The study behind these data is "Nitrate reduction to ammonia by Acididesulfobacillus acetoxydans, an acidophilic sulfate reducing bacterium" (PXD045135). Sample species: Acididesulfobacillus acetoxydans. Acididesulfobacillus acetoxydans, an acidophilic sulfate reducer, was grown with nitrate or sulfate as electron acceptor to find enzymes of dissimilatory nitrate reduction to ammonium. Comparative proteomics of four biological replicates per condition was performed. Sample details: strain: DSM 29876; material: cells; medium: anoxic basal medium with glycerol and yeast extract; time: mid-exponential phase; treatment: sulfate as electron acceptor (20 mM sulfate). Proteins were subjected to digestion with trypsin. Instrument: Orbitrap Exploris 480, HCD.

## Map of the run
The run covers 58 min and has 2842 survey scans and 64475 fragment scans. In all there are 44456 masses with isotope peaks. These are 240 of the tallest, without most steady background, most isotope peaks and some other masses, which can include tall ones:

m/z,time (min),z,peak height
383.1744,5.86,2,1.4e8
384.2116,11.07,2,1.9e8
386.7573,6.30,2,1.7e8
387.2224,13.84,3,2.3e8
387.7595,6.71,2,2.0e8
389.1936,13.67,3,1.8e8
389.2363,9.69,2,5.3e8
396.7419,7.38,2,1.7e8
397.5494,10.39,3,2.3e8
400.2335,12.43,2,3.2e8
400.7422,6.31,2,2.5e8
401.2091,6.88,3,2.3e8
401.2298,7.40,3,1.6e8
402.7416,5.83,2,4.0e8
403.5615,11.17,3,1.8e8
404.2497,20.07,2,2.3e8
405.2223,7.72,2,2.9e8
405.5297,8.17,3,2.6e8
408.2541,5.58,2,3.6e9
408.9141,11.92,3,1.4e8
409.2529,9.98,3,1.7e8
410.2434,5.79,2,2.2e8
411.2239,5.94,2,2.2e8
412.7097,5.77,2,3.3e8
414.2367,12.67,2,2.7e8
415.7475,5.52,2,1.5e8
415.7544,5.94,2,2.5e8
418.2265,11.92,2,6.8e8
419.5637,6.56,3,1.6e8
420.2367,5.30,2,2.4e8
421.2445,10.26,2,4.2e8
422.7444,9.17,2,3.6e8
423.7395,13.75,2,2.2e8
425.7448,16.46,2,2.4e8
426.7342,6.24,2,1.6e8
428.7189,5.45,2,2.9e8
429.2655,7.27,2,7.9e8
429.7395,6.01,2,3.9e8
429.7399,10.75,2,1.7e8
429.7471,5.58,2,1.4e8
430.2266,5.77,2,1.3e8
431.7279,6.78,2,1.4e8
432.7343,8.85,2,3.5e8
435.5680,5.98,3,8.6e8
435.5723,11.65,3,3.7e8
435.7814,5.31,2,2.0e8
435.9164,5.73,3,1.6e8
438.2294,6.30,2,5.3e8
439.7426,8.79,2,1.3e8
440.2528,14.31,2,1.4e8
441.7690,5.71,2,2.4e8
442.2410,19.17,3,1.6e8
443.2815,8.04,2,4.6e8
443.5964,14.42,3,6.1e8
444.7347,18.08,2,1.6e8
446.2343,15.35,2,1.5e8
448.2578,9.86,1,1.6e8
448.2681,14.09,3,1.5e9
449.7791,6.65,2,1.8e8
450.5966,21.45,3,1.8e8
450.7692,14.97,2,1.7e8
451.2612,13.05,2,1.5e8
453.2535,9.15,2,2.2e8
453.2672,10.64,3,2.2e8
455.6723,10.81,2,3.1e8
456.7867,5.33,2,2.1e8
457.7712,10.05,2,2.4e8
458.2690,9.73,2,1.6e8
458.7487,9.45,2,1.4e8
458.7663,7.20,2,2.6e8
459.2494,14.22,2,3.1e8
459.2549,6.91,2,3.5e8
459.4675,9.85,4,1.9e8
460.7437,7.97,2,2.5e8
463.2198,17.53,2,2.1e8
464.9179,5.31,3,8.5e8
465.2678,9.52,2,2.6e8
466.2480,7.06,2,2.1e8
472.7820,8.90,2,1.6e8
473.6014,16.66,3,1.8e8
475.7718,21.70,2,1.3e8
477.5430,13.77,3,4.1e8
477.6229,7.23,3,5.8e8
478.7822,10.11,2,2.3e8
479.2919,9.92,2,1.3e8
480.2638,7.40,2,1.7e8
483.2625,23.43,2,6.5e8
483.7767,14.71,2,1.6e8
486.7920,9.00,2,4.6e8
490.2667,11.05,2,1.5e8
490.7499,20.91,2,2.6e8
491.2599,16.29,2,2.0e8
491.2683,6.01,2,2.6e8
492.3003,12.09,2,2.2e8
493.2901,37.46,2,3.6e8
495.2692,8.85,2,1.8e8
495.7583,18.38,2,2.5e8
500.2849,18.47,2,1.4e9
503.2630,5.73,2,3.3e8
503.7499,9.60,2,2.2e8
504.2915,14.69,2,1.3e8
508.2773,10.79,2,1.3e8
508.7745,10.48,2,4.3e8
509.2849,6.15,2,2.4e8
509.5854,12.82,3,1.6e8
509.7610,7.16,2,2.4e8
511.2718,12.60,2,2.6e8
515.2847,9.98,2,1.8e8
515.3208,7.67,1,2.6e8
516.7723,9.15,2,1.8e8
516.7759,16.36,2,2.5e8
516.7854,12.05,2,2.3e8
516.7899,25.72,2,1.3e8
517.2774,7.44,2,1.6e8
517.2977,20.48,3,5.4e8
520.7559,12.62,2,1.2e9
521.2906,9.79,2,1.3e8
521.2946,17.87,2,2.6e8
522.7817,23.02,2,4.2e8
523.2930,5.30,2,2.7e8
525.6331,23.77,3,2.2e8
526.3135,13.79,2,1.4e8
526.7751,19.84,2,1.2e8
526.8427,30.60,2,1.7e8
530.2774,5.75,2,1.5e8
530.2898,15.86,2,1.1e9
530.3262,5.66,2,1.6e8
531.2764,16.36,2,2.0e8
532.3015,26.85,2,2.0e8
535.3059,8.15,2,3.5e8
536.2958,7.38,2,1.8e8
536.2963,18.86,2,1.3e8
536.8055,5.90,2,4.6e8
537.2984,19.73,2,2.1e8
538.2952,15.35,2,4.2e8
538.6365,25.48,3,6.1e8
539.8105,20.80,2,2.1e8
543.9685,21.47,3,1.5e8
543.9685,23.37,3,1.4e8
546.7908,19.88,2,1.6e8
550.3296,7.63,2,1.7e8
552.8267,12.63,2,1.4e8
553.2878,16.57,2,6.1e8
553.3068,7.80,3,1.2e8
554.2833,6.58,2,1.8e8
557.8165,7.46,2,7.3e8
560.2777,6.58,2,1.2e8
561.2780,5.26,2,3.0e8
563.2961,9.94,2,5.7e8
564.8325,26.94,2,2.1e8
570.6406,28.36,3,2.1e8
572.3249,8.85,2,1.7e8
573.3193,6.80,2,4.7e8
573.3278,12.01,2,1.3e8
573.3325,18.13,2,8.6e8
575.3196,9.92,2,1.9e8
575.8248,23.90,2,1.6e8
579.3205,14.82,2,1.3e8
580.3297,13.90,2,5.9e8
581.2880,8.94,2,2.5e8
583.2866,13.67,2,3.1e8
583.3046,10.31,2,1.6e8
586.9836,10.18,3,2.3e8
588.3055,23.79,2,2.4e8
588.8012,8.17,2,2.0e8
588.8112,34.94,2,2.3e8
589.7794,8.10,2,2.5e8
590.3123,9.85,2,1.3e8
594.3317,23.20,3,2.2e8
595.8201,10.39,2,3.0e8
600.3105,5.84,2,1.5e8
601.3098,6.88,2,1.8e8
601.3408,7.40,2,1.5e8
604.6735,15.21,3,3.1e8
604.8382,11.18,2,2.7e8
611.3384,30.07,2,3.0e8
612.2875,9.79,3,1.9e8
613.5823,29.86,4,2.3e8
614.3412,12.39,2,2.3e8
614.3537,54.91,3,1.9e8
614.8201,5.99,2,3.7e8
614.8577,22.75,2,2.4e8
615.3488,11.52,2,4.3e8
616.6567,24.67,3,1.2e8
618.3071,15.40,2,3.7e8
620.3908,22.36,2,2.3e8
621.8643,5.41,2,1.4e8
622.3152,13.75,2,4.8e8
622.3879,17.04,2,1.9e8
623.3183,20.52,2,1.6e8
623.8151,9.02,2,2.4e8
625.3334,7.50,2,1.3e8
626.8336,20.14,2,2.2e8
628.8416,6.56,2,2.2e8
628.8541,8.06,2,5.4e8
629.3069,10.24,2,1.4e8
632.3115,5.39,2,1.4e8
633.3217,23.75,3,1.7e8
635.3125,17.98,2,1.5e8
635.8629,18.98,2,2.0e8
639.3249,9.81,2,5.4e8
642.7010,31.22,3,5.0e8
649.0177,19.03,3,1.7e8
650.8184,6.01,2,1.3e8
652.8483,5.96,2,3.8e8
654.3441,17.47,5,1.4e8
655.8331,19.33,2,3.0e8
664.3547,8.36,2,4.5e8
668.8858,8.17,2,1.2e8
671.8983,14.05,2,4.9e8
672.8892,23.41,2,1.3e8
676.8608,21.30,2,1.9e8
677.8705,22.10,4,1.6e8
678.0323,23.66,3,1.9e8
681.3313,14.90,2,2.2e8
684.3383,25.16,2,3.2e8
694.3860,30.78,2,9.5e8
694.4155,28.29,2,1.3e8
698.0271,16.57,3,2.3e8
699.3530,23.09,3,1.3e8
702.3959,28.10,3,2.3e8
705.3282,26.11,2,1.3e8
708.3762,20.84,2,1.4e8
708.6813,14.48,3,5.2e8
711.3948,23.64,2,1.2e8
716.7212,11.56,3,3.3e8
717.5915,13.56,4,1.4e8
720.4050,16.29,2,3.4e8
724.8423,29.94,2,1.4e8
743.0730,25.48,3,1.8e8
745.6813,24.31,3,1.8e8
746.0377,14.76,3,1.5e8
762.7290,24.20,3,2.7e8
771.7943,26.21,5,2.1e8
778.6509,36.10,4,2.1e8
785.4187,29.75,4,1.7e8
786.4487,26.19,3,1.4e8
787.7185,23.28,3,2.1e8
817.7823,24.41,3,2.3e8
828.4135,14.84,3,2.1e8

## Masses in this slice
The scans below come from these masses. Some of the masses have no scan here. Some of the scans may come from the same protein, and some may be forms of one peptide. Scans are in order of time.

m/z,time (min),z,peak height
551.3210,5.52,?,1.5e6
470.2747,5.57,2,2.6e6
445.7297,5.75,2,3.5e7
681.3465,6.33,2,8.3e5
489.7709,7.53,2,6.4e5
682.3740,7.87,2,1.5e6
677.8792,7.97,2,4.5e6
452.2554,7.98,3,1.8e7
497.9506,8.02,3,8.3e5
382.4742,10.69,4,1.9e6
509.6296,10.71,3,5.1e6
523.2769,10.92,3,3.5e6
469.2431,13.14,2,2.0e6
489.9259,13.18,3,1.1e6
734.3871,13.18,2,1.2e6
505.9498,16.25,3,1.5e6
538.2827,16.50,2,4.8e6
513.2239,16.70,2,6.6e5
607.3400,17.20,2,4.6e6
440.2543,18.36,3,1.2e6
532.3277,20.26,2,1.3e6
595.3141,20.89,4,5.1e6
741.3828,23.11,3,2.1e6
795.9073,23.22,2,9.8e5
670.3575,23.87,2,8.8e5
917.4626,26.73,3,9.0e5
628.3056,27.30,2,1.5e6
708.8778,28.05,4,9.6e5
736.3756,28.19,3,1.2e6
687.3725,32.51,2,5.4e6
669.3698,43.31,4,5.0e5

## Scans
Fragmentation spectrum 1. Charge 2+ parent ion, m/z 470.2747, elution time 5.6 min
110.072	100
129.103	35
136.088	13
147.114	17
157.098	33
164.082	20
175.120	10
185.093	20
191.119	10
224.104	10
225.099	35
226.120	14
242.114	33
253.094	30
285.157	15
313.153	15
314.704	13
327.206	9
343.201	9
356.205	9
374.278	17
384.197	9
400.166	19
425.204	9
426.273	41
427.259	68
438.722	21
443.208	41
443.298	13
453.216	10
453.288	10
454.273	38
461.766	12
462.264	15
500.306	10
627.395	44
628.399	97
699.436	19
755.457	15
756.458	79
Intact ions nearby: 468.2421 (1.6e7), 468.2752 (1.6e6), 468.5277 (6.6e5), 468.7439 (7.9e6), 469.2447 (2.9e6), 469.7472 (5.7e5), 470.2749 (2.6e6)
Call: SPGAPNIRK, 95%
From: HTH-type transcriptional activator CmpR (DEACI_2559, A0A8S0W3Q0)
Assignments: 129.103 -> y1-H2O, 147.114 -> y1, 157.098 -> a2, 185.093 -> b2, 224.104 -> b3-H2O, 242.114 -> b3, 285.157 -> a4, 313.153 -> b4, 461.766 -> precursor-NH3²⁺, 627.395 -> y5, 755.457 -> y7

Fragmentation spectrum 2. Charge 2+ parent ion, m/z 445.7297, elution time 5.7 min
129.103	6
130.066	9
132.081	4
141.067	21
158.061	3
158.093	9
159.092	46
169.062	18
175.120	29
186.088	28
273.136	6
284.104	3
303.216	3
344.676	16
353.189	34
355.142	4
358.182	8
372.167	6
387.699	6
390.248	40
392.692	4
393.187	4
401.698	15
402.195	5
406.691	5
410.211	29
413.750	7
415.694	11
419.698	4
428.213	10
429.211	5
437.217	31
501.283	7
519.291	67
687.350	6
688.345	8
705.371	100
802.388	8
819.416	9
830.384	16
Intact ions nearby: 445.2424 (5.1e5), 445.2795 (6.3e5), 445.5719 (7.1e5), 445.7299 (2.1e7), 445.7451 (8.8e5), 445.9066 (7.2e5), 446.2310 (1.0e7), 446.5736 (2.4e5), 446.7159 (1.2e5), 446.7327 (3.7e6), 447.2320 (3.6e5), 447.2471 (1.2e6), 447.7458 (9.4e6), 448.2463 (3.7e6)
Call: ANWESKR, 99%
From: ATP-dependent Clp protease ATP-binding subunit signature (DEACI_0692, A0A8S0VVS2)
Assignments: 158.093 -> a2, 159.092 -> imm. W, 169.062 -> b2-NH3, 175.120 -> y1, 186.088 -> b2, 303.216 -> y2, 344.676 -> y5-NH3²⁺, 353.189 -> y5²⁺, 355.142 -> b3-NH3, 372.167 -> b3, 390.248 -> y3, 401.698 -> y6-NH3²⁺, 410.211 -> y6²⁺, 437.217 -> precursor-NH3²⁺, 501.283 -> y4-H2O, 519.291 -> y4, 688.345 -> y5-NH3, 705.371 -> y5, 802.388 -> y6-NH3, 819.416 -> y6

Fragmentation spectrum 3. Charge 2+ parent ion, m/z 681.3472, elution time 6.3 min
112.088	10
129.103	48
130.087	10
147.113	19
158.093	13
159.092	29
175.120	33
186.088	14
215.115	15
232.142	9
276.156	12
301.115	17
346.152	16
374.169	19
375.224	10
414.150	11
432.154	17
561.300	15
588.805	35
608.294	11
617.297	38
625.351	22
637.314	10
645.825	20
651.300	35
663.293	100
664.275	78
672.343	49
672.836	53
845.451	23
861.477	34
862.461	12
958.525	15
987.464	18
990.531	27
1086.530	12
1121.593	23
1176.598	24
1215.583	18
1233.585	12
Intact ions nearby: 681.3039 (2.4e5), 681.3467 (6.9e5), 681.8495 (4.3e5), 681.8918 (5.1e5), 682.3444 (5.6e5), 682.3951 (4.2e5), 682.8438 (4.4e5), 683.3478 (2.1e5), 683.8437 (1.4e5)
Against scan 2, the neutral mass is about 471.24 Da heavier. The peaks in common include that scan's b2. Moved by the same mass, divided by the ion's charge: that scan's y3 to 861.477 (y7 here), y4 to 990.531 (y8 here), y5 to 1176.598 (y9 here), y5²⁺ to 588.805 (y9²⁺ here), y6²⁺ to 645.825 (y10²⁺ here).
Call: ANWESKRDVEK, 99%
From: ATP-dependent Clp protease ATP-binding subunit signature (DEACI_0692, A0A8S0VVS2)
Assignments: 112.088 -> imm. R-NH3, 129.103 -> y1-H2O, 130.087 -> y1-NH3, 147.113 -> y1, 158.093 -> a2, 159.092 -> imm. W, 186.088 -> b2, 276.156 -> y2, 375.224 -> y3, 588.805 -> y9²⁺, 608.294 -> b10²⁺, 637.314 -> y10-NH3²⁺, 645.825 -> y10²⁺, 672.343 -> precursor-H2O²⁺, 672.836 -> precursor-NH3²⁺, 861.477 -> y7, 987.464 -> b8, 990.531 -> y8, 1086.530 -> b9, 1176.598 -> y9, 1215.583 -> b10

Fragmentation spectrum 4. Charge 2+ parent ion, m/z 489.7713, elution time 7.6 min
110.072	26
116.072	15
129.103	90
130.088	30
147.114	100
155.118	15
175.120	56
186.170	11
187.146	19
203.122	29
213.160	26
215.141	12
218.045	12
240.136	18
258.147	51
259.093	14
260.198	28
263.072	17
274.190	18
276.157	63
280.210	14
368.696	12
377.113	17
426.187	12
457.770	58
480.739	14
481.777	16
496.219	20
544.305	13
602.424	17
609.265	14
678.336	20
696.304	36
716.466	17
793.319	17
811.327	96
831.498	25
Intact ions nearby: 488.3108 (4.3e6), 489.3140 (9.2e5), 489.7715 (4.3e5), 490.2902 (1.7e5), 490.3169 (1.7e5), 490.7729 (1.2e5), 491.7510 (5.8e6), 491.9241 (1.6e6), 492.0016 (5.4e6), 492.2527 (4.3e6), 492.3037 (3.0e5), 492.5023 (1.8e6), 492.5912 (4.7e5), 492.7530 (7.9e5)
Call: M(ox)DNLTKLK, 99%
From: Multi-copper enzyme maturation ABC-type transport system permease component-like protein (DEACI_2041, A0A8S0XYJ0)
Assignments: 129.103 -> y1-H2O, 130.088 -> y1-NH3, 147.114 -> y1, 260.198 -> y2, 263.072 -> b2, 377.113 -> b3, 457.770 -> precursor-CH4SO²⁺, 602.424 -> y5, 716.466 -> y6, 831.498 -> y7

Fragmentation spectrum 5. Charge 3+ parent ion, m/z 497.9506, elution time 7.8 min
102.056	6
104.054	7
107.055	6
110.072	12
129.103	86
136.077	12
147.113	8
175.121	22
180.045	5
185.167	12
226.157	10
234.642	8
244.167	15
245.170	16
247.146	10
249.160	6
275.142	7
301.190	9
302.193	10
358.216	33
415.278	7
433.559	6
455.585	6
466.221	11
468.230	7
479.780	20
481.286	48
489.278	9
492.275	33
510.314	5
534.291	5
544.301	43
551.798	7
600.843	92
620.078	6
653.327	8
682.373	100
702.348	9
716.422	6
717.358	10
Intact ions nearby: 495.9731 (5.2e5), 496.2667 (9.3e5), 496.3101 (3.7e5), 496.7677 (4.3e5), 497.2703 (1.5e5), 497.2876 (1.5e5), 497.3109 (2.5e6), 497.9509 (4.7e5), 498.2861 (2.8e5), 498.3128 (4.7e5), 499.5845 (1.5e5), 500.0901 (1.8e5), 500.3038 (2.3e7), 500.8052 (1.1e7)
Call: KYIEKDAALERR, 99%
From: ATP-dependent Clp protease ATP-binding subunit signature (DEACI_0692, A0A8S0VVS2)
Assignments: 102.056 -> imm. E, 136.077 -> imm. Y, 175.121 -> y1, 275.142 -> b2-NH3, 358.216 -> y6²⁺, 479.780 -> y8²⁺, 492.275 -> precursor-NH3³⁺, 534.291 -> b4, 544.301 -> y9²⁺, 600.843 -> y10²⁺, 682.373 -> y11²⁺

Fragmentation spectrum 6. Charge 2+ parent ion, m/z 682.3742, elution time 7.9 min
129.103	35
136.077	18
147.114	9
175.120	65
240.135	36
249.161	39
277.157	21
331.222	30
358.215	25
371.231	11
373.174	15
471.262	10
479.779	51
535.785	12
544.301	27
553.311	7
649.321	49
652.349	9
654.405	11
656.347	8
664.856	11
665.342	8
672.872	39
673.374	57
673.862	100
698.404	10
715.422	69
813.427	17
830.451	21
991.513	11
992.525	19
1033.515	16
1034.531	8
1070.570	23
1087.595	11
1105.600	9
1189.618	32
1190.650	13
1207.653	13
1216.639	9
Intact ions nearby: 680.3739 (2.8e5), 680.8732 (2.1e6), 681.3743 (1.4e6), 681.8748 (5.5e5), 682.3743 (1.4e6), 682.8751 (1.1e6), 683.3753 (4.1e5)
Against scan 5, this peptide measures about 128.10 Da lighter. The peaks in common include scan 5's y1, y6²⁺, y8²⁺ and y9²⁺.
Call: YIEKDAALERR, 99%
From: ATP-dependent Clp protease ATP-binding subunit signature (DEACI_0692, A0A8S0VVS2)
Assignments: 136.077 -> imm. Y, 175.120 -> y1, 249.161 -> a2, 277.157 -> b2, 331.222 -> y2, 358.215 -> y6²⁺, 371.231 -> int. IEK, 373.174 -> int. EKD, 471.262 -> y8-NH3²⁺, 479.779 -> y8²⁺, 535.785 -> y9-NH3²⁺, 544.301 -> y9²⁺, 649.321 -> b5, 673.374 -> precursor-H2O²⁺, 673.862 -> precursor-NH3²⁺, 698.404 -> y6-NH3, 715.422 -> y6, 813.427 -> y7-NH3, 830.451 -> y7, 1033.515 -> b9, 1070.570 -> y9-NH3, 1087.595 -> y9, 1189.618 -> b10

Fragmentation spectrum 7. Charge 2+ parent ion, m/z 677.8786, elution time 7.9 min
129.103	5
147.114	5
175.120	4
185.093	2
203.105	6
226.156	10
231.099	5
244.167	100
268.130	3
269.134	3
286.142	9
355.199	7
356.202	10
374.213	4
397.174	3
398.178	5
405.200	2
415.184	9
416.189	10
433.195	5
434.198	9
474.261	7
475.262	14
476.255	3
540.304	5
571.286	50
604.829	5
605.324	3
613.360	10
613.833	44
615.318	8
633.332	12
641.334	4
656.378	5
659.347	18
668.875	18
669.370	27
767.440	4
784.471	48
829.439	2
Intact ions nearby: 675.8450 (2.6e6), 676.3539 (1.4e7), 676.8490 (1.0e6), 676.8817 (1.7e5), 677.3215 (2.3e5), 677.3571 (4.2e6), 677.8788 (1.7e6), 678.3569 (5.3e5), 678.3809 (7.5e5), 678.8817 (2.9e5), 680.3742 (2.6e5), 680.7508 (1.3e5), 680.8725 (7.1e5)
Call: EGRLDPVVGREK, 90%
From: ATP-dependent Clp protease ATP-binding subunit signature (DEACI_0692, A0A8S0VVS2)
Assignments: 129.103 -> y1-H2O, 147.114 -> y1, 540.304 -> b10²⁺, 571.286 -> b5, 604.829 -> b11²⁺, 613.360 -> y11²⁺, 668.875 -> precursor-H2O²⁺, 669.370 -> precursor-NH3²⁺, 767.440 -> y7-NH3, 784.471 -> y7

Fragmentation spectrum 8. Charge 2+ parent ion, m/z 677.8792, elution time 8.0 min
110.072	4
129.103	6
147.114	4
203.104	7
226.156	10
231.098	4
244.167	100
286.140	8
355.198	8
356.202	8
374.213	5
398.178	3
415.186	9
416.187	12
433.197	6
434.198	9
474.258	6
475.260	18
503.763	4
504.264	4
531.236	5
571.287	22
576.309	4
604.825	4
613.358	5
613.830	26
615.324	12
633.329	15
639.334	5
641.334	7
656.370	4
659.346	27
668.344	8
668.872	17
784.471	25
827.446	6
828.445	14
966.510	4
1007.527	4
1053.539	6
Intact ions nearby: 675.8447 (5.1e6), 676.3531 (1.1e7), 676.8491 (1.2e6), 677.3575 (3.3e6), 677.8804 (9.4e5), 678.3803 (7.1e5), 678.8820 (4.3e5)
The same precursor as scan 7 and at about the same time. Recurring here: scan 7's b5, b11²⁺, y1, y7 and y11²⁺.
Call: EGRLDPVVGREK, 90%
From: ATP-dependent Clp protease ATP-binding subunit signature (DEACI_0692, A0A8S0VVS2)
Assignments: 129.103 -> y1-H2O, 147.114 -> y1, 571.287 -> b5, 604.825 -> b11²⁺, 613.358 -> y11²⁺, 668.344 -> b6, 668.872 -> precursor-H2O²⁺, 784.471 -> y7

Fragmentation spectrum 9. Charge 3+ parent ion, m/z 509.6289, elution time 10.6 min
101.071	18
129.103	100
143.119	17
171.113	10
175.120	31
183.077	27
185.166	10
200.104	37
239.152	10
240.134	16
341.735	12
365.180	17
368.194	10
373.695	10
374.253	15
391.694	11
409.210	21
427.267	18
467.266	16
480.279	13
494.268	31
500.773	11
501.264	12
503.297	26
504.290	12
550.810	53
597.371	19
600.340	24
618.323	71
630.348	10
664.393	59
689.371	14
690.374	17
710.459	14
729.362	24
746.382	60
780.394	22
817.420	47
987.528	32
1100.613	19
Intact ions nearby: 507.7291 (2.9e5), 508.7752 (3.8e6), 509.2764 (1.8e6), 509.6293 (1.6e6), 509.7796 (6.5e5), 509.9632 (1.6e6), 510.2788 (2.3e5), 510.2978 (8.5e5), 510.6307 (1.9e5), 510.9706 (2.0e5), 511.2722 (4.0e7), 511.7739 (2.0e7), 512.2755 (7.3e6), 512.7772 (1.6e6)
Call: AQKVLGLAQDEAKR, 99%
From: ATP-dependent Clp protease ATP-binding subunit signature (DEACI_0692, A0A8S0VVS2)
Assignments: 101.071 -> imm. Q, 143.119 -> int. LG-CO, 171.113 -> int. LG, 175.120 -> y1, 183.077 -> b2-NH3, 200.104 -> b2, 365.180 -> y6-NH3²⁺, 373.695 -> y6²⁺, 374.253 -> y3, 409.210 -> y7²⁺, 427.267 -> b4, 494.268 -> y9²⁺, 503.297 -> y4, 550.810 -> y10²⁺, 597.371 -> b6, 600.340 -> y11²⁺, 618.323 -> y5, 664.393 -> y12²⁺, 710.459 -> b7, 729.362 -> y6-NH3, 746.382 -> y6, 817.420 -> y7, 987.528 -> y9, 1100.613 -> y10

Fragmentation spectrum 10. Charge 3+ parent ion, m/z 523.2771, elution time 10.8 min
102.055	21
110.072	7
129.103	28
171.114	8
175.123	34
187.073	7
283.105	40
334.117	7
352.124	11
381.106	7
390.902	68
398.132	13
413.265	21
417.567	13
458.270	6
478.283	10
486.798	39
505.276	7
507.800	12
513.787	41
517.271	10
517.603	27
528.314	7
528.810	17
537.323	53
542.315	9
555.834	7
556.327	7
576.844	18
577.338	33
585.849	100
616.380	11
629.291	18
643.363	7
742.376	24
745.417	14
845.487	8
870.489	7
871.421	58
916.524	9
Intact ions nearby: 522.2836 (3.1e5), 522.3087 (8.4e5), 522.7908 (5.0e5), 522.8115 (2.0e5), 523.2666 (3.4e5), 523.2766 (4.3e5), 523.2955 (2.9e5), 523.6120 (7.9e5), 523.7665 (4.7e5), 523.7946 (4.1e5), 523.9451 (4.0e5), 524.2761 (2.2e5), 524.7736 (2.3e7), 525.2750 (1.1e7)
Call: (pyro)-EGNDPTFGARPLRR, 40%
From: ATP-dependent Clp protease ATP-binding subunit signature (DEACI_0692, A0A8S0VVS2), if the peptide is right
Assignments: 102.055 -> imm. E, 283.105 -> b3, 381.106 -> b4-NH3, 398.132 -> b4, 413.265 -> y7²⁺, 478.283 -> y8-NH3²⁺, 486.798 -> y8²⁺, 517.271 -> precursor-H2O³⁺, 517.603 -> precursor-NH3³⁺, 528.314 -> y9-H2O²⁺, 528.810 -> y9-NH3²⁺, 537.323 -> y9²⁺, 576.844 -> y10-H2O²⁺, 577.338 -> y10-NH3²⁺, 585.849 -> y10²⁺, 643.363 -> y11²⁺

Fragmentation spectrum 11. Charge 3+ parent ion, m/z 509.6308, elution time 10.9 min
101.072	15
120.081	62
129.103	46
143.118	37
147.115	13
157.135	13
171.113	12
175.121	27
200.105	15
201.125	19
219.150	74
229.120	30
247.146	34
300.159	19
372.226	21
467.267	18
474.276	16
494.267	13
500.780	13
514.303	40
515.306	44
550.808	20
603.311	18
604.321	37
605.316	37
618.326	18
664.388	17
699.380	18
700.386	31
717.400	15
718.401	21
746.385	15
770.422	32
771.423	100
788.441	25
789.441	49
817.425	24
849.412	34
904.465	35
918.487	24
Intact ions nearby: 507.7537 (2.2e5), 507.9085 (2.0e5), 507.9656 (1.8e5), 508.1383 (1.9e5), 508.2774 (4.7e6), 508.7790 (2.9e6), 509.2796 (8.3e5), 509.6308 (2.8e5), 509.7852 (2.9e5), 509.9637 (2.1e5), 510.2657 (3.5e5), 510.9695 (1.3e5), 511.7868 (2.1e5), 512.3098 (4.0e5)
Same precursor as scan 9 and at about the same time. Shared peaks include scan 9's b2, y1, y5, y6, y7, y9²⁺, y10²⁺ and y12²⁺.
Call: AQKVLGLAQDEAKR, 99%
From: ATP-dependent Clp protease ATP-binding subunit signature (DEACI_0692, A0A8S0VVS2)
Assignments: 101.072 -> imm. Q, 175.121 -> y1, 200.105 -> b2, 494.267 -> y9²⁺, 550.808 -> y10²⁺, 604.321 -> b12-NH3²⁺, 618.326 -> y5, 664.388 -> y12²⁺, 746.385 -> y6, 817.425 -> y7

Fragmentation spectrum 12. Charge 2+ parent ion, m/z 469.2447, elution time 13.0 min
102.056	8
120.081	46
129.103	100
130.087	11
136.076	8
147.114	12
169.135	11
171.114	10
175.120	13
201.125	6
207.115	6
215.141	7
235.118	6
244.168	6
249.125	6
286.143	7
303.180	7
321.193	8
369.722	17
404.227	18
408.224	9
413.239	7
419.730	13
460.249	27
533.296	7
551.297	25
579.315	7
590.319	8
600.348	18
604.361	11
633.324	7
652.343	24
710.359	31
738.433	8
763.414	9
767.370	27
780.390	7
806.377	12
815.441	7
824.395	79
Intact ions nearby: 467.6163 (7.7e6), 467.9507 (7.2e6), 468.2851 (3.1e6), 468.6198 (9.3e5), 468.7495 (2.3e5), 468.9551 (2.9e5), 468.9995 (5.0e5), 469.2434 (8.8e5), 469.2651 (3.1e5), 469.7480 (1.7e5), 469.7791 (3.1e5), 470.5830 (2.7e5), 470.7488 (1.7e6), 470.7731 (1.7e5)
Call: IGDTFTAGR, 99%
From: Rhamnose ABC transporter, rhamnose-binding protein (DEACI_1981, A0A8S0Y2X0)
Assignments: 120.081 -> imm. F, 171.114 -> b2, 175.120 -> y1, 249.125 -> int. TF, 286.143 -> b3, 303.180 -> y3, 404.227 -> y4, 551.297 -> y5, 652.343 -> y6, 767.370 -> y7, 806.377 -> y8-H2O, 824.395 -> y8

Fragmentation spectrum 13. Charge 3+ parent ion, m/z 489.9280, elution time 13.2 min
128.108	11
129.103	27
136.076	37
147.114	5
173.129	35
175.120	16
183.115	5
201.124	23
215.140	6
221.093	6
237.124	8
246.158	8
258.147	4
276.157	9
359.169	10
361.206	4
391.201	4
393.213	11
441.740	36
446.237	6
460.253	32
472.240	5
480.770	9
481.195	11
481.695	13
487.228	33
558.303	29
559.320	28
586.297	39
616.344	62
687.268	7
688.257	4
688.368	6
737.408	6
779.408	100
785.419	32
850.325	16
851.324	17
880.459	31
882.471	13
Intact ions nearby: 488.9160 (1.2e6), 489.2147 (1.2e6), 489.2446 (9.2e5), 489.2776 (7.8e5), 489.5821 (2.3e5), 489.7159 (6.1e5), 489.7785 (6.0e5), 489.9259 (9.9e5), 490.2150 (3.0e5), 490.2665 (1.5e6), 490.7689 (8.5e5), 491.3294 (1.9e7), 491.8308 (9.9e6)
Call: RSDQVPPEIAEAR, 99%
From: Ribosomal protein uS12 methylthiotransferase RimO (rimO, A0A8S0X6G2)
Assignments: 175.120 -> y1, 246.158 -> y2, 359.169 -> b3, 393.213 -> y7²⁺, 441.740 -> y8²⁺, 446.237 -> y4, 487.228 -> b4, 558.303 -> a5, 559.320 -> y5, 586.297 -> b5, 688.368 -> y6, 785.419 -> y7, 882.471 -> y8
Probable co-eluting peptide: VTYGVGVER [z=2] - 201.124 -> b2, 460.253 -> y4, 616.344 -> y6, 779.408 -> y7, 880.459 -> y8

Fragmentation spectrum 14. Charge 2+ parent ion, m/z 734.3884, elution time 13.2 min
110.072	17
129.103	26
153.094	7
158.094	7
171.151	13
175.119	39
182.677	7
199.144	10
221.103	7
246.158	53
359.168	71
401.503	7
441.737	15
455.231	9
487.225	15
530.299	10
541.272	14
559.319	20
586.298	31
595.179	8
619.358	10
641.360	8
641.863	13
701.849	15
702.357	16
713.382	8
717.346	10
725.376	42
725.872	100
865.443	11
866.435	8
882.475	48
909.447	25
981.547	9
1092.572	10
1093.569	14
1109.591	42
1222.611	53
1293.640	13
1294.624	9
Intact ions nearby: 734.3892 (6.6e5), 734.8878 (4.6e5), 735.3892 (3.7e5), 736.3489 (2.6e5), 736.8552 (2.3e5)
Same neutral mass as scan 13, in a different charge state and at about the same time. Recurring here: that scan's b3, b4, b5, y1, y2, y5, y8 and y8²⁺.
Call: RSDQVPPEIAEAR, 99%
From: Ribosomal protein uS12 methylthiotransferase RimO (rimO, A0A8S0X6G2)
Assignments: 158.094 -> y1-NH3, 175.119 -> y1, 246.158 -> y2, 359.168 -> b3, 441.737 -> y8²⁺, 455.231 -> b8²⁺, 487.225 -> b4, 559.319 -> y5, 586.298 -> b5, 725.376 -> precursor-H2O²⁺, 725.872 -> precursor-NH3²⁺, 865.443 -> y8-NH3, 882.475 -> y8, 909.447 -> b8, 981.547 -> y9, 1092.572 -> y10-NH3, 1093.569 -> b10, 1109.591 -> y10, 1222.611 -> b11, 1293.640 -> b12, 1294.624 -> y12-NH3

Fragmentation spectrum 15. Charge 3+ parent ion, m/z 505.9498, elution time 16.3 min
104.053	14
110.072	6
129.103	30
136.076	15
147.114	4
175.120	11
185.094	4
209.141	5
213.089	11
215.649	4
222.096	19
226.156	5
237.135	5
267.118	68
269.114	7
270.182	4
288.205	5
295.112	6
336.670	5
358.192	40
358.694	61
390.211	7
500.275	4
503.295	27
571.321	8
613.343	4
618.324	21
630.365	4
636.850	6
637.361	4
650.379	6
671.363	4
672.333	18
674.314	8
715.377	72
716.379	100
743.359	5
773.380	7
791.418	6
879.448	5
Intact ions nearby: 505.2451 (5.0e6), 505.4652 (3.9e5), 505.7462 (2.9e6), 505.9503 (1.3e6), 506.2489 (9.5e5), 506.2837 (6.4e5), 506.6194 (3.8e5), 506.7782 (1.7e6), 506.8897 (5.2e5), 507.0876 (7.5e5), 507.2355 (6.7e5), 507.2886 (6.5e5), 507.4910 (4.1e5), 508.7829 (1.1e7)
Call: SRTEEAVLAEVRR, 90%
From: Ribosomal protein uS12 methylthiotransferase RimO (rimO, A0A8S0X6G2)
Assignments: 175.120 -> y1, 215.649 -> y3²⁺, 500.275 -> precursor-NH3³⁺, 613.343 -> y5-NH3, 630.365 -> y5, 636.850 -> y11²⁺, 671.363 -> b12²⁺, 674.314 -> b6, 773.380 -> b7
Probable co-eluting peptide: MYPDLSQR [z=2] - 295.112 -> b2, 390.211 -> y3, 503.295 -> y4, 618.324 -> y5, 715.377 -> y6

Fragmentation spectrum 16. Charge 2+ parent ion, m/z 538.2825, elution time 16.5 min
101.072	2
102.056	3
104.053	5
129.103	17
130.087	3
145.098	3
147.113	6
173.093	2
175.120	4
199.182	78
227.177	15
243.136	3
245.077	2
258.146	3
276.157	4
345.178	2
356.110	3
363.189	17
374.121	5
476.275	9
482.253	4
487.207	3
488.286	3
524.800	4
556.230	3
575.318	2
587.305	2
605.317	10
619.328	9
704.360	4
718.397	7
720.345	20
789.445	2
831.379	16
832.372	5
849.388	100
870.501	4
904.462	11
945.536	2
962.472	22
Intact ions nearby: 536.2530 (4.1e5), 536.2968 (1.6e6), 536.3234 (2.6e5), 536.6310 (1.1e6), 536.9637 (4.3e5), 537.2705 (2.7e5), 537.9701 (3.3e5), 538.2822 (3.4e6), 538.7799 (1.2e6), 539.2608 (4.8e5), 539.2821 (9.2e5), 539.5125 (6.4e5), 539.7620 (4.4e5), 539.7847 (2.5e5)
Call: LIEDELSEK, 99%
From: ATP-dependent Clp protease ATP-binding subunit signature (DEACI_0692, A0A8S0VVS2)
Assignments: 102.056 -> imm. E, 129.103 -> y1-H2O, 130.087 -> y1-NH3, 147.113 -> y1, 199.182 -> a2, 227.177 -> b2, 243.136 -> int. IE, 245.077 -> int. ED, 258.146 -> y2-H2O, 276.157 -> y2, 345.178 -> y3-H2O, 356.110 -> int. EDE-H2O, 363.189 -> y3, 374.121 -> int. EDE, 476.275 -> y4, 487.207 -> int. IEDE, 587.305 -> y5-H2O, 605.317 -> y5, 720.345 -> y6, 831.379 -> y7-H2O, 849.388 -> y7, 962.472 -> y8
Probable co-eluting peptide: ATGEVMALER [z=2] - 173.093 -> b2, 175.120 -> y1, 488.286 -> y4, 619.328 -> y5, 718.397 -> y6, 904.462 -> y8

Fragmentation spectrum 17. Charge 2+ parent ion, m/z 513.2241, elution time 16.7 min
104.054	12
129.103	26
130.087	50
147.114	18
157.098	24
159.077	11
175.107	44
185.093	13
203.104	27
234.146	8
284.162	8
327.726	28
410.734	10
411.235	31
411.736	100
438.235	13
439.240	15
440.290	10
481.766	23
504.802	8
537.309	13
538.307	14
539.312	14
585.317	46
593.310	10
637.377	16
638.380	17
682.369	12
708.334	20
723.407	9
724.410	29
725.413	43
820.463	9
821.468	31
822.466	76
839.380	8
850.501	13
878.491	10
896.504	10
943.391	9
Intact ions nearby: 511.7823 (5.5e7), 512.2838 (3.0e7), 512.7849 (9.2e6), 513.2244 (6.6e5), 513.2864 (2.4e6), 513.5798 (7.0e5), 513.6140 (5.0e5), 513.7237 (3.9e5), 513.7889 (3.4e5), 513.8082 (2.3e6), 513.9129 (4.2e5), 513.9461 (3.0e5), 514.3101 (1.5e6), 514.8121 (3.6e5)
Call: GEMDAAEFR, 90%
From: SHOCT domain protein (DEACI_1589, A0A8S0WP31)
Assignments: 104.054 -> imm. M, 159.077 -> a2, 593.310 -> y5, 708.334 -> y6, 839.380 -> y7

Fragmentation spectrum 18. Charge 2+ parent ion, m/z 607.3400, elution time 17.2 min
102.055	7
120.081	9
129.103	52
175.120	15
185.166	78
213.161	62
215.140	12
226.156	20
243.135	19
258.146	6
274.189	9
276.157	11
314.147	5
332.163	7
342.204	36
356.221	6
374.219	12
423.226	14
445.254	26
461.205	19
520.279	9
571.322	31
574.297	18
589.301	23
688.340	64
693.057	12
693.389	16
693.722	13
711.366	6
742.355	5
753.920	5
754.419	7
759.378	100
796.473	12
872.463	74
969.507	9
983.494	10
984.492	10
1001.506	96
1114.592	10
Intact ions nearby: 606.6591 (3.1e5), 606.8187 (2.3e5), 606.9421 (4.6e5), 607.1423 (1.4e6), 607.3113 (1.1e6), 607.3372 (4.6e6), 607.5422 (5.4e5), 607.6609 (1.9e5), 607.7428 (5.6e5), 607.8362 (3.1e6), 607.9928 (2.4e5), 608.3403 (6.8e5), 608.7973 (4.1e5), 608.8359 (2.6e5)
Call: VLELANEAAQR, 90%
From: ATP-dependent Clp protease ATP-binding subunit signature (DEACI_0692, A0A8S0VVS2)
Assignments: 102.055 -> imm. E, 175.120 -> y1, 185.166 -> a2, 213.161 -> b2, 215.140 -> int. LE-CO, 243.135 -> int. LE, 342.204 -> b3, 356.221 -> int. LEL, 374.219 -> y3, 445.254 -> y4, 574.297 -> y5, 688.340 -> y6, 742.355 -> y7-NH3, 759.378 -> y7, 872.463 -> y8, 983.494 -> y9-H2O, 984.492 -> y9-H2O M+1, 1001.506 -> y9, 1114.592 -> y10

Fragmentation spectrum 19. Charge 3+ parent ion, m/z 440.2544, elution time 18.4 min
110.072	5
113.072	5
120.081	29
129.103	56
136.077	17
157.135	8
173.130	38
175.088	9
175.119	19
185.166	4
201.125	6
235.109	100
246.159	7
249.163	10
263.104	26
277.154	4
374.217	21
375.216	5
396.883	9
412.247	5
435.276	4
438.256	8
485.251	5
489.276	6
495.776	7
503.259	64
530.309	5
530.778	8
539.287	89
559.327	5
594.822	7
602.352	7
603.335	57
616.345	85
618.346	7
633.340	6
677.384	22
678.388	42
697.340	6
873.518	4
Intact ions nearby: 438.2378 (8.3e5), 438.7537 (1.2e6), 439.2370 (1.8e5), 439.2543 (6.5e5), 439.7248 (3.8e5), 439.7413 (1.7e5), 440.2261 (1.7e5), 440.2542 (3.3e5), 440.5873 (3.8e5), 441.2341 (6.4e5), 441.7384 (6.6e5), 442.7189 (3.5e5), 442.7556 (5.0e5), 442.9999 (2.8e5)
Call: LKSDRFHFLR, 99%
From: Multi-copper enzyme maturation ABC-type transport system permease component-like protein (DEACI_2041, A0A8S0XYJ0)
Assignments: 110.072 -> imm. H, 120.081 -> imm. F, 175.119 -> y1, 374.217 -> b6²⁺, 435.276 -> y3, 438.256 -> y6²⁺, 495.776 -> y7²⁺, 530.778 -> y8-NH3²⁺, 539.287 -> y8²⁺, 594.822 -> y9-NH3²⁺, 603.335 -> y9²⁺

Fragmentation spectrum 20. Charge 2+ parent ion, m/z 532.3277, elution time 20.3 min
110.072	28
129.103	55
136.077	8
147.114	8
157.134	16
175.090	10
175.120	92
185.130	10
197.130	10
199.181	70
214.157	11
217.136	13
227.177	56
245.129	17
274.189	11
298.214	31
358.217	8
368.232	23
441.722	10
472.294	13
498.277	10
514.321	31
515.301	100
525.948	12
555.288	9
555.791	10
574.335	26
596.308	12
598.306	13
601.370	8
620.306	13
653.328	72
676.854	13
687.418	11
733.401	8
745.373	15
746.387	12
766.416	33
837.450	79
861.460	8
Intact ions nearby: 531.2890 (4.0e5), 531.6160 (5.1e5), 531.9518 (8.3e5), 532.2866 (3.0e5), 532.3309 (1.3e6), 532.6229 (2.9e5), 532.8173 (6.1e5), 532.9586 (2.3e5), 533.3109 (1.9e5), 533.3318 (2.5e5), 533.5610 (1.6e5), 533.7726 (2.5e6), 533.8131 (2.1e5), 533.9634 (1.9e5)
Call: unknown

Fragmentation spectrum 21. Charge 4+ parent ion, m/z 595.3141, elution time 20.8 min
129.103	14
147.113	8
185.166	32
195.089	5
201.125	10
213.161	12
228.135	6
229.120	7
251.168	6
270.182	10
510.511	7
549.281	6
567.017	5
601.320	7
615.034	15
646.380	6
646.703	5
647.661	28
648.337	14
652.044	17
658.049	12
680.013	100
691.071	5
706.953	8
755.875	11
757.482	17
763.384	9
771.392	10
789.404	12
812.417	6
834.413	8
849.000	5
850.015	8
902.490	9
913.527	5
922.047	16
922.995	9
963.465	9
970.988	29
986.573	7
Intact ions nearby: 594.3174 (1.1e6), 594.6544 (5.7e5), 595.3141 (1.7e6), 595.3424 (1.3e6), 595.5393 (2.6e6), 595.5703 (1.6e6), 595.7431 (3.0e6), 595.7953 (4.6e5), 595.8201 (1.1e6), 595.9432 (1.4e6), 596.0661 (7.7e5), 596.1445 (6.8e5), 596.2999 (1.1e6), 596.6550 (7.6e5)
Call: LVGAPPGYIGHDEGGQLTDAVRR, 90%
From: ATP-dependent Clp protease ATP-binding subunit signature (DEACI_0692, A0A8S0VVS2)
Assignments: 185.166 -> a2, 195.089 -> int. GH, 213.161 -> b2, 251.168 -> y4²⁺, 270.182 -> b3, 601.320 -> y11²⁺, 647.661 -> y18³⁺, 680.013 -> y19³⁺, 755.875 -> y14²⁺, 812.417 -> y15²⁺, 970.988 -> y18²⁺
Probable co-eluting peptide: LNEADVTAAMR [z=2] - 228.135 -> b2, 549.281 -> y5, 763.384 -> y7, 834.413 -> y8, 963.465 -> y9

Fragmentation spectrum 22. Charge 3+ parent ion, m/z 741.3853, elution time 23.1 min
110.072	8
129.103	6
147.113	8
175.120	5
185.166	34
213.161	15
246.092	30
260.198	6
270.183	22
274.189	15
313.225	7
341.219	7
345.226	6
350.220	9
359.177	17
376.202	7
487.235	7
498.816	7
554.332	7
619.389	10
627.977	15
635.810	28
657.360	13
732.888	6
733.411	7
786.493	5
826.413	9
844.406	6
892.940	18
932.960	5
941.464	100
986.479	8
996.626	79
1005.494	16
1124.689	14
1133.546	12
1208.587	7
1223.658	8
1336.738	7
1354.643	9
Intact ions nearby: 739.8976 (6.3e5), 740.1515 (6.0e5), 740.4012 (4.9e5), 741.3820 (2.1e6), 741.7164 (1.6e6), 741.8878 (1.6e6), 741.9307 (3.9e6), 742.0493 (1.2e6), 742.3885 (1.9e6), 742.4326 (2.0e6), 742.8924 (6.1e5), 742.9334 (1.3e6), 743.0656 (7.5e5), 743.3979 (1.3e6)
Against scan 21, this peptide measures about 156.09 Da lighter. Recurring here: scan 21's b2 and b3. Moved by the same mass, divided by the ion's charge: that scan's y18²⁺ to 892.940 (y17²⁺ here).
Call: LVGAPPGYIGHDEGGQLTDAVR, 90%
From: ATP-dependent Clp protease ATP-binding subunit signature (DEACI_0692, A0A8S0VVS2)
Assignments: 110.072 -> imm. H, 175.120 -> y1, 185.166 -> a2, 213.161 -> b2, 270.183 -> b3, 274.189 -> y2, 313.225 -> a4, 341.219 -> b4, 345.226 -> y3, 657.360 -> y6-NH3, 844.406 -> y16²⁺, 892.940 -> y17²⁺, 941.464 -> y18²⁺, 1005.494 -> y20²⁺, 1354.643 -> y13
Probable co-eluting peptide: MNIQPLGDRVVIK [z=2] - 147.113 -> y1, 246.092 -> b2, 260.198 -> y2, 359.177 -> b3, 487.235 -> b4, 786.493 -> y7, 996.626 -> y9, 1124.689 -> y10, 1223.658 -> b11

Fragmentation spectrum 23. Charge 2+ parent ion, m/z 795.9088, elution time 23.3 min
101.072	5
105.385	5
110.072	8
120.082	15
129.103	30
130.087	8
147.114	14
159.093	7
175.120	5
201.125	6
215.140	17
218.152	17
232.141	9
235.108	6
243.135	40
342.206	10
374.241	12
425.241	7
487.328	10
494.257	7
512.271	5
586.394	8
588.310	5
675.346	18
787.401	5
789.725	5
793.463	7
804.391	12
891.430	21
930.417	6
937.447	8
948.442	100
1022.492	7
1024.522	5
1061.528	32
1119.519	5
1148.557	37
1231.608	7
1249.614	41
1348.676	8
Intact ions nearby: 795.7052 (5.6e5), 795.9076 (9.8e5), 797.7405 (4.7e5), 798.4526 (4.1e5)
Call: ELVTSLGSESENIGR, 99%
From: Phage shock protein A (IM30), suppresses sigma54-dependent transcription (DEACI_1520, A0A8S0XXA0)
Assignments: 175.120 -> y1, 201.125 -> int. VT, 215.140 -> a2, 232.141 -> y2, 243.135 -> b2, 342.206 -> b3, 425.241 -> b4-H2O, 512.271 -> b5-H2O, 588.310 -> y5, 675.346 -> y6, 787.401 -> precursor-NH3²⁺, 804.391 -> y7, 891.430 -> y8, 948.442 -> y9, 1061.528 -> y10, 1148.557 -> y11, 1231.608 -> y12-H2O, 1249.614 -> y12, 1348.676 -> y13

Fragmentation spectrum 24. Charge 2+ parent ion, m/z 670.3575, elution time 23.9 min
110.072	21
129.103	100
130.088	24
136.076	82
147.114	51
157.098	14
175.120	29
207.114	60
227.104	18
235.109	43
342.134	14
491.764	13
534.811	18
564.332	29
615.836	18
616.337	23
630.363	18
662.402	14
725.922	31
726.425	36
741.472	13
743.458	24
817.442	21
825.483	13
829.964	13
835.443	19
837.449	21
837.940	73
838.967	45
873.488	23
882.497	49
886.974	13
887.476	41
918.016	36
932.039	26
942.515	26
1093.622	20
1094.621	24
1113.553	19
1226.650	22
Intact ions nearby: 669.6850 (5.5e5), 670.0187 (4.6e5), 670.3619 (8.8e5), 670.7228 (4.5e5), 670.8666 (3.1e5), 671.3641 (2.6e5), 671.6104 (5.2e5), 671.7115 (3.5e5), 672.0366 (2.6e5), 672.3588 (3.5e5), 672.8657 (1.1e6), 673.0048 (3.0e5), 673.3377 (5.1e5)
Call: not identified

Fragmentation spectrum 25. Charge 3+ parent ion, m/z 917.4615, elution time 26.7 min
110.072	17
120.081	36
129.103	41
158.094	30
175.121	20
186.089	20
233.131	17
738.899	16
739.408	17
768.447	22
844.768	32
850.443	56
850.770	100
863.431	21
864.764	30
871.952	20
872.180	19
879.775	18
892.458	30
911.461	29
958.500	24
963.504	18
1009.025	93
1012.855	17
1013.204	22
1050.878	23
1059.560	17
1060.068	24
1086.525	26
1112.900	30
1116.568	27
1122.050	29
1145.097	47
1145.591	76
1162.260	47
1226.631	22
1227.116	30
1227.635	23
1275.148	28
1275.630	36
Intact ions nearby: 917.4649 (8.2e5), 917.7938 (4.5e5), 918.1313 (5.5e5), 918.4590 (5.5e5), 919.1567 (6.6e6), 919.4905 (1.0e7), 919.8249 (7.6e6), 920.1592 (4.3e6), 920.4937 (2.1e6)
Call: NSPYGNTPTLNDFGRDLTVQAKEGR, 90%
From: ATP-dependent Clp protease ATP-binding subunit signature (DEACI_0692, A0A8S0VVS2)
Assignments: 120.081 -> imm. F, 158.094 -> y1-NH3, 175.121 -> y1, 738.899 -> y13²⁺, 911.461 -> precursor-H2O³⁺, 1009.025 -> y18²⁺, 1059.560 -> y19²⁺, 1060.068 -> y19²⁺ M+1, 1116.568 -> y20²⁺, 1145.097 -> y21²⁺, 1145.591 -> y21²⁺ M+1, 1226.631 -> y22²⁺, 1275.148 -> y23²⁺

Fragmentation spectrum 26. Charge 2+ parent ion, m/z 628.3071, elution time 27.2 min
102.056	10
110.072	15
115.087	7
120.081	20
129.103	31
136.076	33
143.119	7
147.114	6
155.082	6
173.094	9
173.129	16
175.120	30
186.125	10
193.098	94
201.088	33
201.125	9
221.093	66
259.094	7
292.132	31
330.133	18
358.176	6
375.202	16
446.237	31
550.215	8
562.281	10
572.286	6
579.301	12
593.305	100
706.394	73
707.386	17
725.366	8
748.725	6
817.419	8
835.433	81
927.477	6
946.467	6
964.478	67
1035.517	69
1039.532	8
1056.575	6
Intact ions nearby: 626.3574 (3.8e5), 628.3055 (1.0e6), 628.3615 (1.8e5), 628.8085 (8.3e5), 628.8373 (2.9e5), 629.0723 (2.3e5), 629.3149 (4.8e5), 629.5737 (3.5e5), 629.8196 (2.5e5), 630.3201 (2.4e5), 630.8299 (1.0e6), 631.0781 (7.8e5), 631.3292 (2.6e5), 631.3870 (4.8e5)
Call: GYAEEIFAAER, 99%
From: HTH-type transcriptional activator CmpR (DEACI_2559, A0A8S0W3Q0)
Assignments: 102.056 -> imm. E, 120.081 -> imm. F, 136.076 -> imm. Y, 173.094 -> int. AE-CO, 175.120 -> y1, 193.098 -> a2, 201.088 -> int. AE, 221.093 -> b2, 259.094 -> int. EE, 292.132 -> b3, 330.133 -> int. AEE, 358.176 -> y3-NH3, 375.202 -> y3, 446.237 -> y4, 550.215 -> b5, 593.305 -> y5, 706.394 -> y6, 817.419 -> y7-H2O, 835.433 -> y7, 946.467 -> y8-H2O, 964.478 -> y8, 1035.517 -> y9

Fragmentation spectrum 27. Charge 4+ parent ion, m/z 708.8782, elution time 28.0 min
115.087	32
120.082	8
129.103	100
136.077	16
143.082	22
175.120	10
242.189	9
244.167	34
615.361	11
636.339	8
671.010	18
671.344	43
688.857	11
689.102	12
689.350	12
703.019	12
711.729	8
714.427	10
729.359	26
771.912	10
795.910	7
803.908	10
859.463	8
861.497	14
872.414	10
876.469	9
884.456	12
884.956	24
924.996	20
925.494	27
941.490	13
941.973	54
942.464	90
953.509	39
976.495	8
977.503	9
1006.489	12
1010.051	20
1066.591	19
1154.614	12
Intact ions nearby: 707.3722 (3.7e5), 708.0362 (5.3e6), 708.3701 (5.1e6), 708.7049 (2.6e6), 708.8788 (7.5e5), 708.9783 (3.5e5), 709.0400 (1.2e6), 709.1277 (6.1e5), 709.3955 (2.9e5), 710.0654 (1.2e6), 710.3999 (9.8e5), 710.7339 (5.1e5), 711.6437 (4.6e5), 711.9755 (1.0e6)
Call: AADGGTEVLLGPPYKFDKANIDRWAK, 60%
From: Rhamnose ABC transporter, rhamnose-binding protein (DEACI_1981, A0A8S0Y2X0), if the peptide is right
Assignments: 115.087 -> a2, 120.082 -> imm. F, 129.103 -> y1-H2O, 136.077 -> imm. Y, 143.082 -> b2, 876.469 -> y14²⁺, 924.996 -> y15²⁺, 925.494 -> y15²⁺ M+1, 953.509 -> y16²⁺, 1010.051 -> y17²⁺, 1066.591 -> y18²⁺

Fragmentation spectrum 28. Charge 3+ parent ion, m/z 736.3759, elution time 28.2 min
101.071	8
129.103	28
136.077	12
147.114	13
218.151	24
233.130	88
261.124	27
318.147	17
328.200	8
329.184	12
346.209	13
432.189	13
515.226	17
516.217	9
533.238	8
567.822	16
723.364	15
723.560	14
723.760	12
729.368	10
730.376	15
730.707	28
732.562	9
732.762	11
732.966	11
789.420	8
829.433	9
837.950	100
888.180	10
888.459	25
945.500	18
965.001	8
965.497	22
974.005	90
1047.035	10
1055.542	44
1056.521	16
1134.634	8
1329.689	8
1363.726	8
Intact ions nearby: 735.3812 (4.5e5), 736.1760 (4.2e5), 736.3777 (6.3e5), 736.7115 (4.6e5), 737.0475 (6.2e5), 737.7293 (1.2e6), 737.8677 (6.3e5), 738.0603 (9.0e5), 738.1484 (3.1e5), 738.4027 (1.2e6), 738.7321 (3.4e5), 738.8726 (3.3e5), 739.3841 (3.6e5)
Call: PYGNTPTLNDFGRDLTVQAK, 99%
From: ATP-dependent Clp protease ATP-binding subunit signature (DEACI_0692, A0A8S0VVS2)
Assignments: 101.071 -> imm. Q, 129.103 -> y1-H2O, 136.077 -> imm. Y, 147.114 -> y1, 218.151 -> y2, 233.130 -> a2, 261.124 -> b2, 318.147 -> b3, 328.200 -> y3-H2O, 329.184 -> y3-NH3, 346.209 -> y3, 432.189 -> b4, 515.226 -> b5-H2O, 516.217 -> b5-NH3, 533.238 -> b5, 567.822 -> y10²⁺, 730.376 -> precursor-H2O³⁺, 730.707 -> precursor-NH3³⁺, 789.420 -> y14²⁺, 829.433 -> y15-NH3²⁺, 837.950 -> y15²⁺, 945.500 -> y17²⁺, 965.001 -> y18-H2O²⁺, 965.497 -> y18-NH3²⁺, 974.005 -> y18²⁺, 1047.035 -> y19-NH3²⁺, 1055.542 -> y19²⁺, 1134.634 -> y10

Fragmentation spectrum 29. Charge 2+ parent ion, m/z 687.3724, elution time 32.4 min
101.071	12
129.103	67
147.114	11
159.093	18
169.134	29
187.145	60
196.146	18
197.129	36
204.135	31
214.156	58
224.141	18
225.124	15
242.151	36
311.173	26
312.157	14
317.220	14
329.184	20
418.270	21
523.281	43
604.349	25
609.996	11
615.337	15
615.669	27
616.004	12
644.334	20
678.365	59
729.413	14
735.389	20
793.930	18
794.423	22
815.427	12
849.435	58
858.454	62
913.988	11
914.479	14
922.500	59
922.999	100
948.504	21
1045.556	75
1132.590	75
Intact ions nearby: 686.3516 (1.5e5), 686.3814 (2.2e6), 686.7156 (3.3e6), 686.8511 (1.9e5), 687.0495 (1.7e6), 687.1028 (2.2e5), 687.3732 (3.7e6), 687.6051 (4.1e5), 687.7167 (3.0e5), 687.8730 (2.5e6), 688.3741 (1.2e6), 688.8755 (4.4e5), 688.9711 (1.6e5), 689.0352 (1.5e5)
Call: QLSPVNMWTLGK, 99%
From: Multi-copper enzyme maturation ABC-type transport system permease component-like protein (DEACI_2041, A0A8S0XYJ0)
Assignments: 101.071 -> a1, 129.103 -> y1-H2O, 147.114 -> y1, 159.093 -> imm. W, 169.134 -> int. PV-CO, 197.129 -> int. PV, 204.135 -> y2, 214.156 -> a2, 224.141 -> b2-H2O, 225.124 -> b2-NH3, 242.151 -> b2, 311.173 -> b3-H2O, 312.157 -> b3-NH3, 317.220 -> y3, 329.184 -> b3, 418.270 -> y4, 523.281 -> y9²⁺, 604.349 -> y5, 678.365 -> precursor-H2O²⁺, 735.389 -> y6, 849.435 -> y7, 948.504 -> y8, 1045.556 -> y9, 1132.590 -> y10

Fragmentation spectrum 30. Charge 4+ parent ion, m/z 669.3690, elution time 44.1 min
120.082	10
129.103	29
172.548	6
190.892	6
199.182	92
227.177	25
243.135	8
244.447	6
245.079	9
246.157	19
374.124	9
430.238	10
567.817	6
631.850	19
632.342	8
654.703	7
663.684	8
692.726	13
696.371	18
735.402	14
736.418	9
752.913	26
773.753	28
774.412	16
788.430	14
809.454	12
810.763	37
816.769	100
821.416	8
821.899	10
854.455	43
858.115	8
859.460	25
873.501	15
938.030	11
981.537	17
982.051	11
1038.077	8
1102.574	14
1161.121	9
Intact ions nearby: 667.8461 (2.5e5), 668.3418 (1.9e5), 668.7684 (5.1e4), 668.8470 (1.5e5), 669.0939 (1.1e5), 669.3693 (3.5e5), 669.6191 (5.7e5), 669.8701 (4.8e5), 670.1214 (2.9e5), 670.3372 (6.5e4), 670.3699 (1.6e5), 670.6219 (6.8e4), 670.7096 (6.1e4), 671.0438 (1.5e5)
Call: LIEDELSEKILEGAFKAGDKIEAR, 99%
From: ATP-dependent Clp protease ATP-binding subunit signature (DEACI_0692, A0A8S0VVS2)
Assignments: 120.082 -> imm. F, 199.182 -> a2, 227.177 -> b2, 243.135 -> int. IE, 245.079 -> int. ED, 246.157 -> y2, 374.124 -> int. EDE, 430.238 -> y8²⁺, 567.817 -> y10²⁺, 631.850 -> y12²⁺, 654.703 -> y18³⁺, 696.371 -> y13²⁺, 735.402 -> b13²⁺, 752.913 -> y14²⁺, 773.753 -> y21³⁺, 788.430 -> y7, 809.454 -> y15²⁺, 816.769 -> y22³⁺, 854.455 -> y23³⁺, 859.460 -> y8, 873.501 -> y16²⁺, 938.030 -> y17²⁺, 981.537 -> y18²⁺, 1038.077 -> y19²⁺

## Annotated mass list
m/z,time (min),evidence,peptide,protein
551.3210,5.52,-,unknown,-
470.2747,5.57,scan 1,SPGAPNIRK,HTH-type transcriptional activator CmpR (A0A8S0W3Q0)
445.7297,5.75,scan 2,ANWESKR,ATP-dependent Clp protease ATP-binding subunit signature (A0A8S0VVS2)
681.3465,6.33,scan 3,ANWESKRDVEK,ATP-dependent Clp protease ATP-binding subunit signature (A0A8S0VVS2)
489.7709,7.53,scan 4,M(ox)DNLTKLK,Multi-copper enzyme maturation ABC-type transport system permease component-like protein (A0A8S0XYJ0)
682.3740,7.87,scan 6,YIEKDAALERR,ATP-dependent Clp protease ATP-binding subunit signature (A0A8S0VVS2)
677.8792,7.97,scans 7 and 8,EGRLDPVVGREK,ATP-dependent Clp protease ATP-binding subunit signature (A0A8S0VVS2)
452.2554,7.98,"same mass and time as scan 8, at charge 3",EGRLDPVVGREK,ATP-dependent Clp protease ATP-binding subunit signature (A0A8S0VVS2)
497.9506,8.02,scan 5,KYIEKDAALERR,ATP-dependent Clp protease ATP-binding subunit signature (A0A8S0VVS2)
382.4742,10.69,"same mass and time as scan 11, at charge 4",AQKVLGLAQDEAKR,ATP-dependent Clp protease ATP-binding subunit signature (A0A8S0VVS2)
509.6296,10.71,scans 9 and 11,AQKVLGLAQDEAKR,ATP-dependent Clp protease ATP-binding subunit signature (A0A8S0VVS2)
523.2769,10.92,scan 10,(pyro)-EGNDPTFGARPLRR (only a guess),"ATP-dependent Clp protease ATP-binding subunit signature (A0A8S0VVS2), if the peptide is right"
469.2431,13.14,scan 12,IGDTFTAGR,"Rhamnose ABC transporter, rhamnose-binding protein (A0A8S0Y2X0)"
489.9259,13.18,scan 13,RSDQVPPEIAEAR,rimO
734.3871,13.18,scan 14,RSDQVPPEIAEAR,rimO
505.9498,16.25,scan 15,SRTEEAVLAEVRR,rimO
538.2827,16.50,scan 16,LIEDELSEK,ATP-dependent Clp protease ATP-binding subunit signature (A0A8S0VVS2)
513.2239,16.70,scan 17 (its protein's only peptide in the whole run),GEMDAAEFR,SHOCT domain protein (A0A8S0WP31) (rests on one peptide)
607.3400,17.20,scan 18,VLELANEAAQR,ATP-dependent Clp protease ATP-binding subunit signature (A0A8S0VVS2)
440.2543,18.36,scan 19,LKSDRFHFLR,Multi-copper enzyme maturation ABC-type transport system permease component-like protein (A0A8S0XYJ0)
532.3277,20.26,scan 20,unknown,-
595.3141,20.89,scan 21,LVGAPPGYIGHDEGGQLTDAVRR,ATP-dependent Clp protease ATP-binding subunit signature (A0A8S0VVS2)
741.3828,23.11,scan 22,LVGAPPGYIGHDEGGQLTDAVR,ATP-dependent Clp protease ATP-binding subunit signature (A0A8S0VVS2)
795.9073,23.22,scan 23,ELVTSLGSESENIGR,"Phage shock protein A (IM30), suppresses sigma54-dependent transcription (A0A8S0XXA0)"
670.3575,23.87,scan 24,unknown,-
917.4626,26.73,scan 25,NSPYGNTPTLNDFGRDLTVQAKEGR,ATP-dependent Clp protease ATP-binding subunit signature (A0A8S0VVS2)
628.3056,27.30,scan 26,GYAEEIFAAER,HTH-type transcriptional activator CmpR (A0A8S0W3Q0)
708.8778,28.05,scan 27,AADGGTEVLLGPPYKFDKANIDRWAK (uncertain),"Rhamnose ABC transporter, rhamnose-binding protein (A0A8S0Y2X0), if the peptide is right"
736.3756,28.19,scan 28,PYGNTPTLNDFGRDLTVQAK,ATP-dependent Clp protease ATP-binding subunit signature (A0A8S0VVS2)
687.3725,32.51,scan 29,QLSPVNMWTLGK,Multi-copper enzyme maturation ABC-type transport system permease component-like protein (A0A8S0XYJ0)
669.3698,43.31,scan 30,LIEDELSEKILEGAFKAGDKIEAR,ATP-dependent Clp protease ATP-binding subunit signature (A0A8S0VVS2)

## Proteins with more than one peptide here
- Scans 1 and 26: 2 peptides of HTH-type transcriptional activator CmpR (DEACI_2559, A0A8S0W3Q0). These scans cover residues 66-76 and 308-316 of its 320 residues.
- Scans 2, 3, 5, 6, 7, 8, 9, 11, 16, 18, 21, 22, 25, 28 and 30: 13 peptides of ATP-dependent Clp protease ATP-binding subunit signature (DEACI_0692, A0A8S0VVS2). These scans cover residues 9-22, 86-96, 163-196, 331-342, 467-477, 595-617 and 781-804 of its 815 residues. Scan 10 may belong here too.
- Scans 4, 19 and 29: 3 peptides of Multi-copper enzyme maturation ABC-type transport system permease component-like protein (DEACI_2041, A0A8S0XYJ0). These scans cover residues 1-16 and 26-37 of its 206 residues.
- Scans 13, 14 and 15: 2 peptides of Ribosomal protein uS12 methylthiotransferase RimO (rimO, A0A8S0X6G2). These scans cover residues 174-186 and 346-358 of its 444 residues.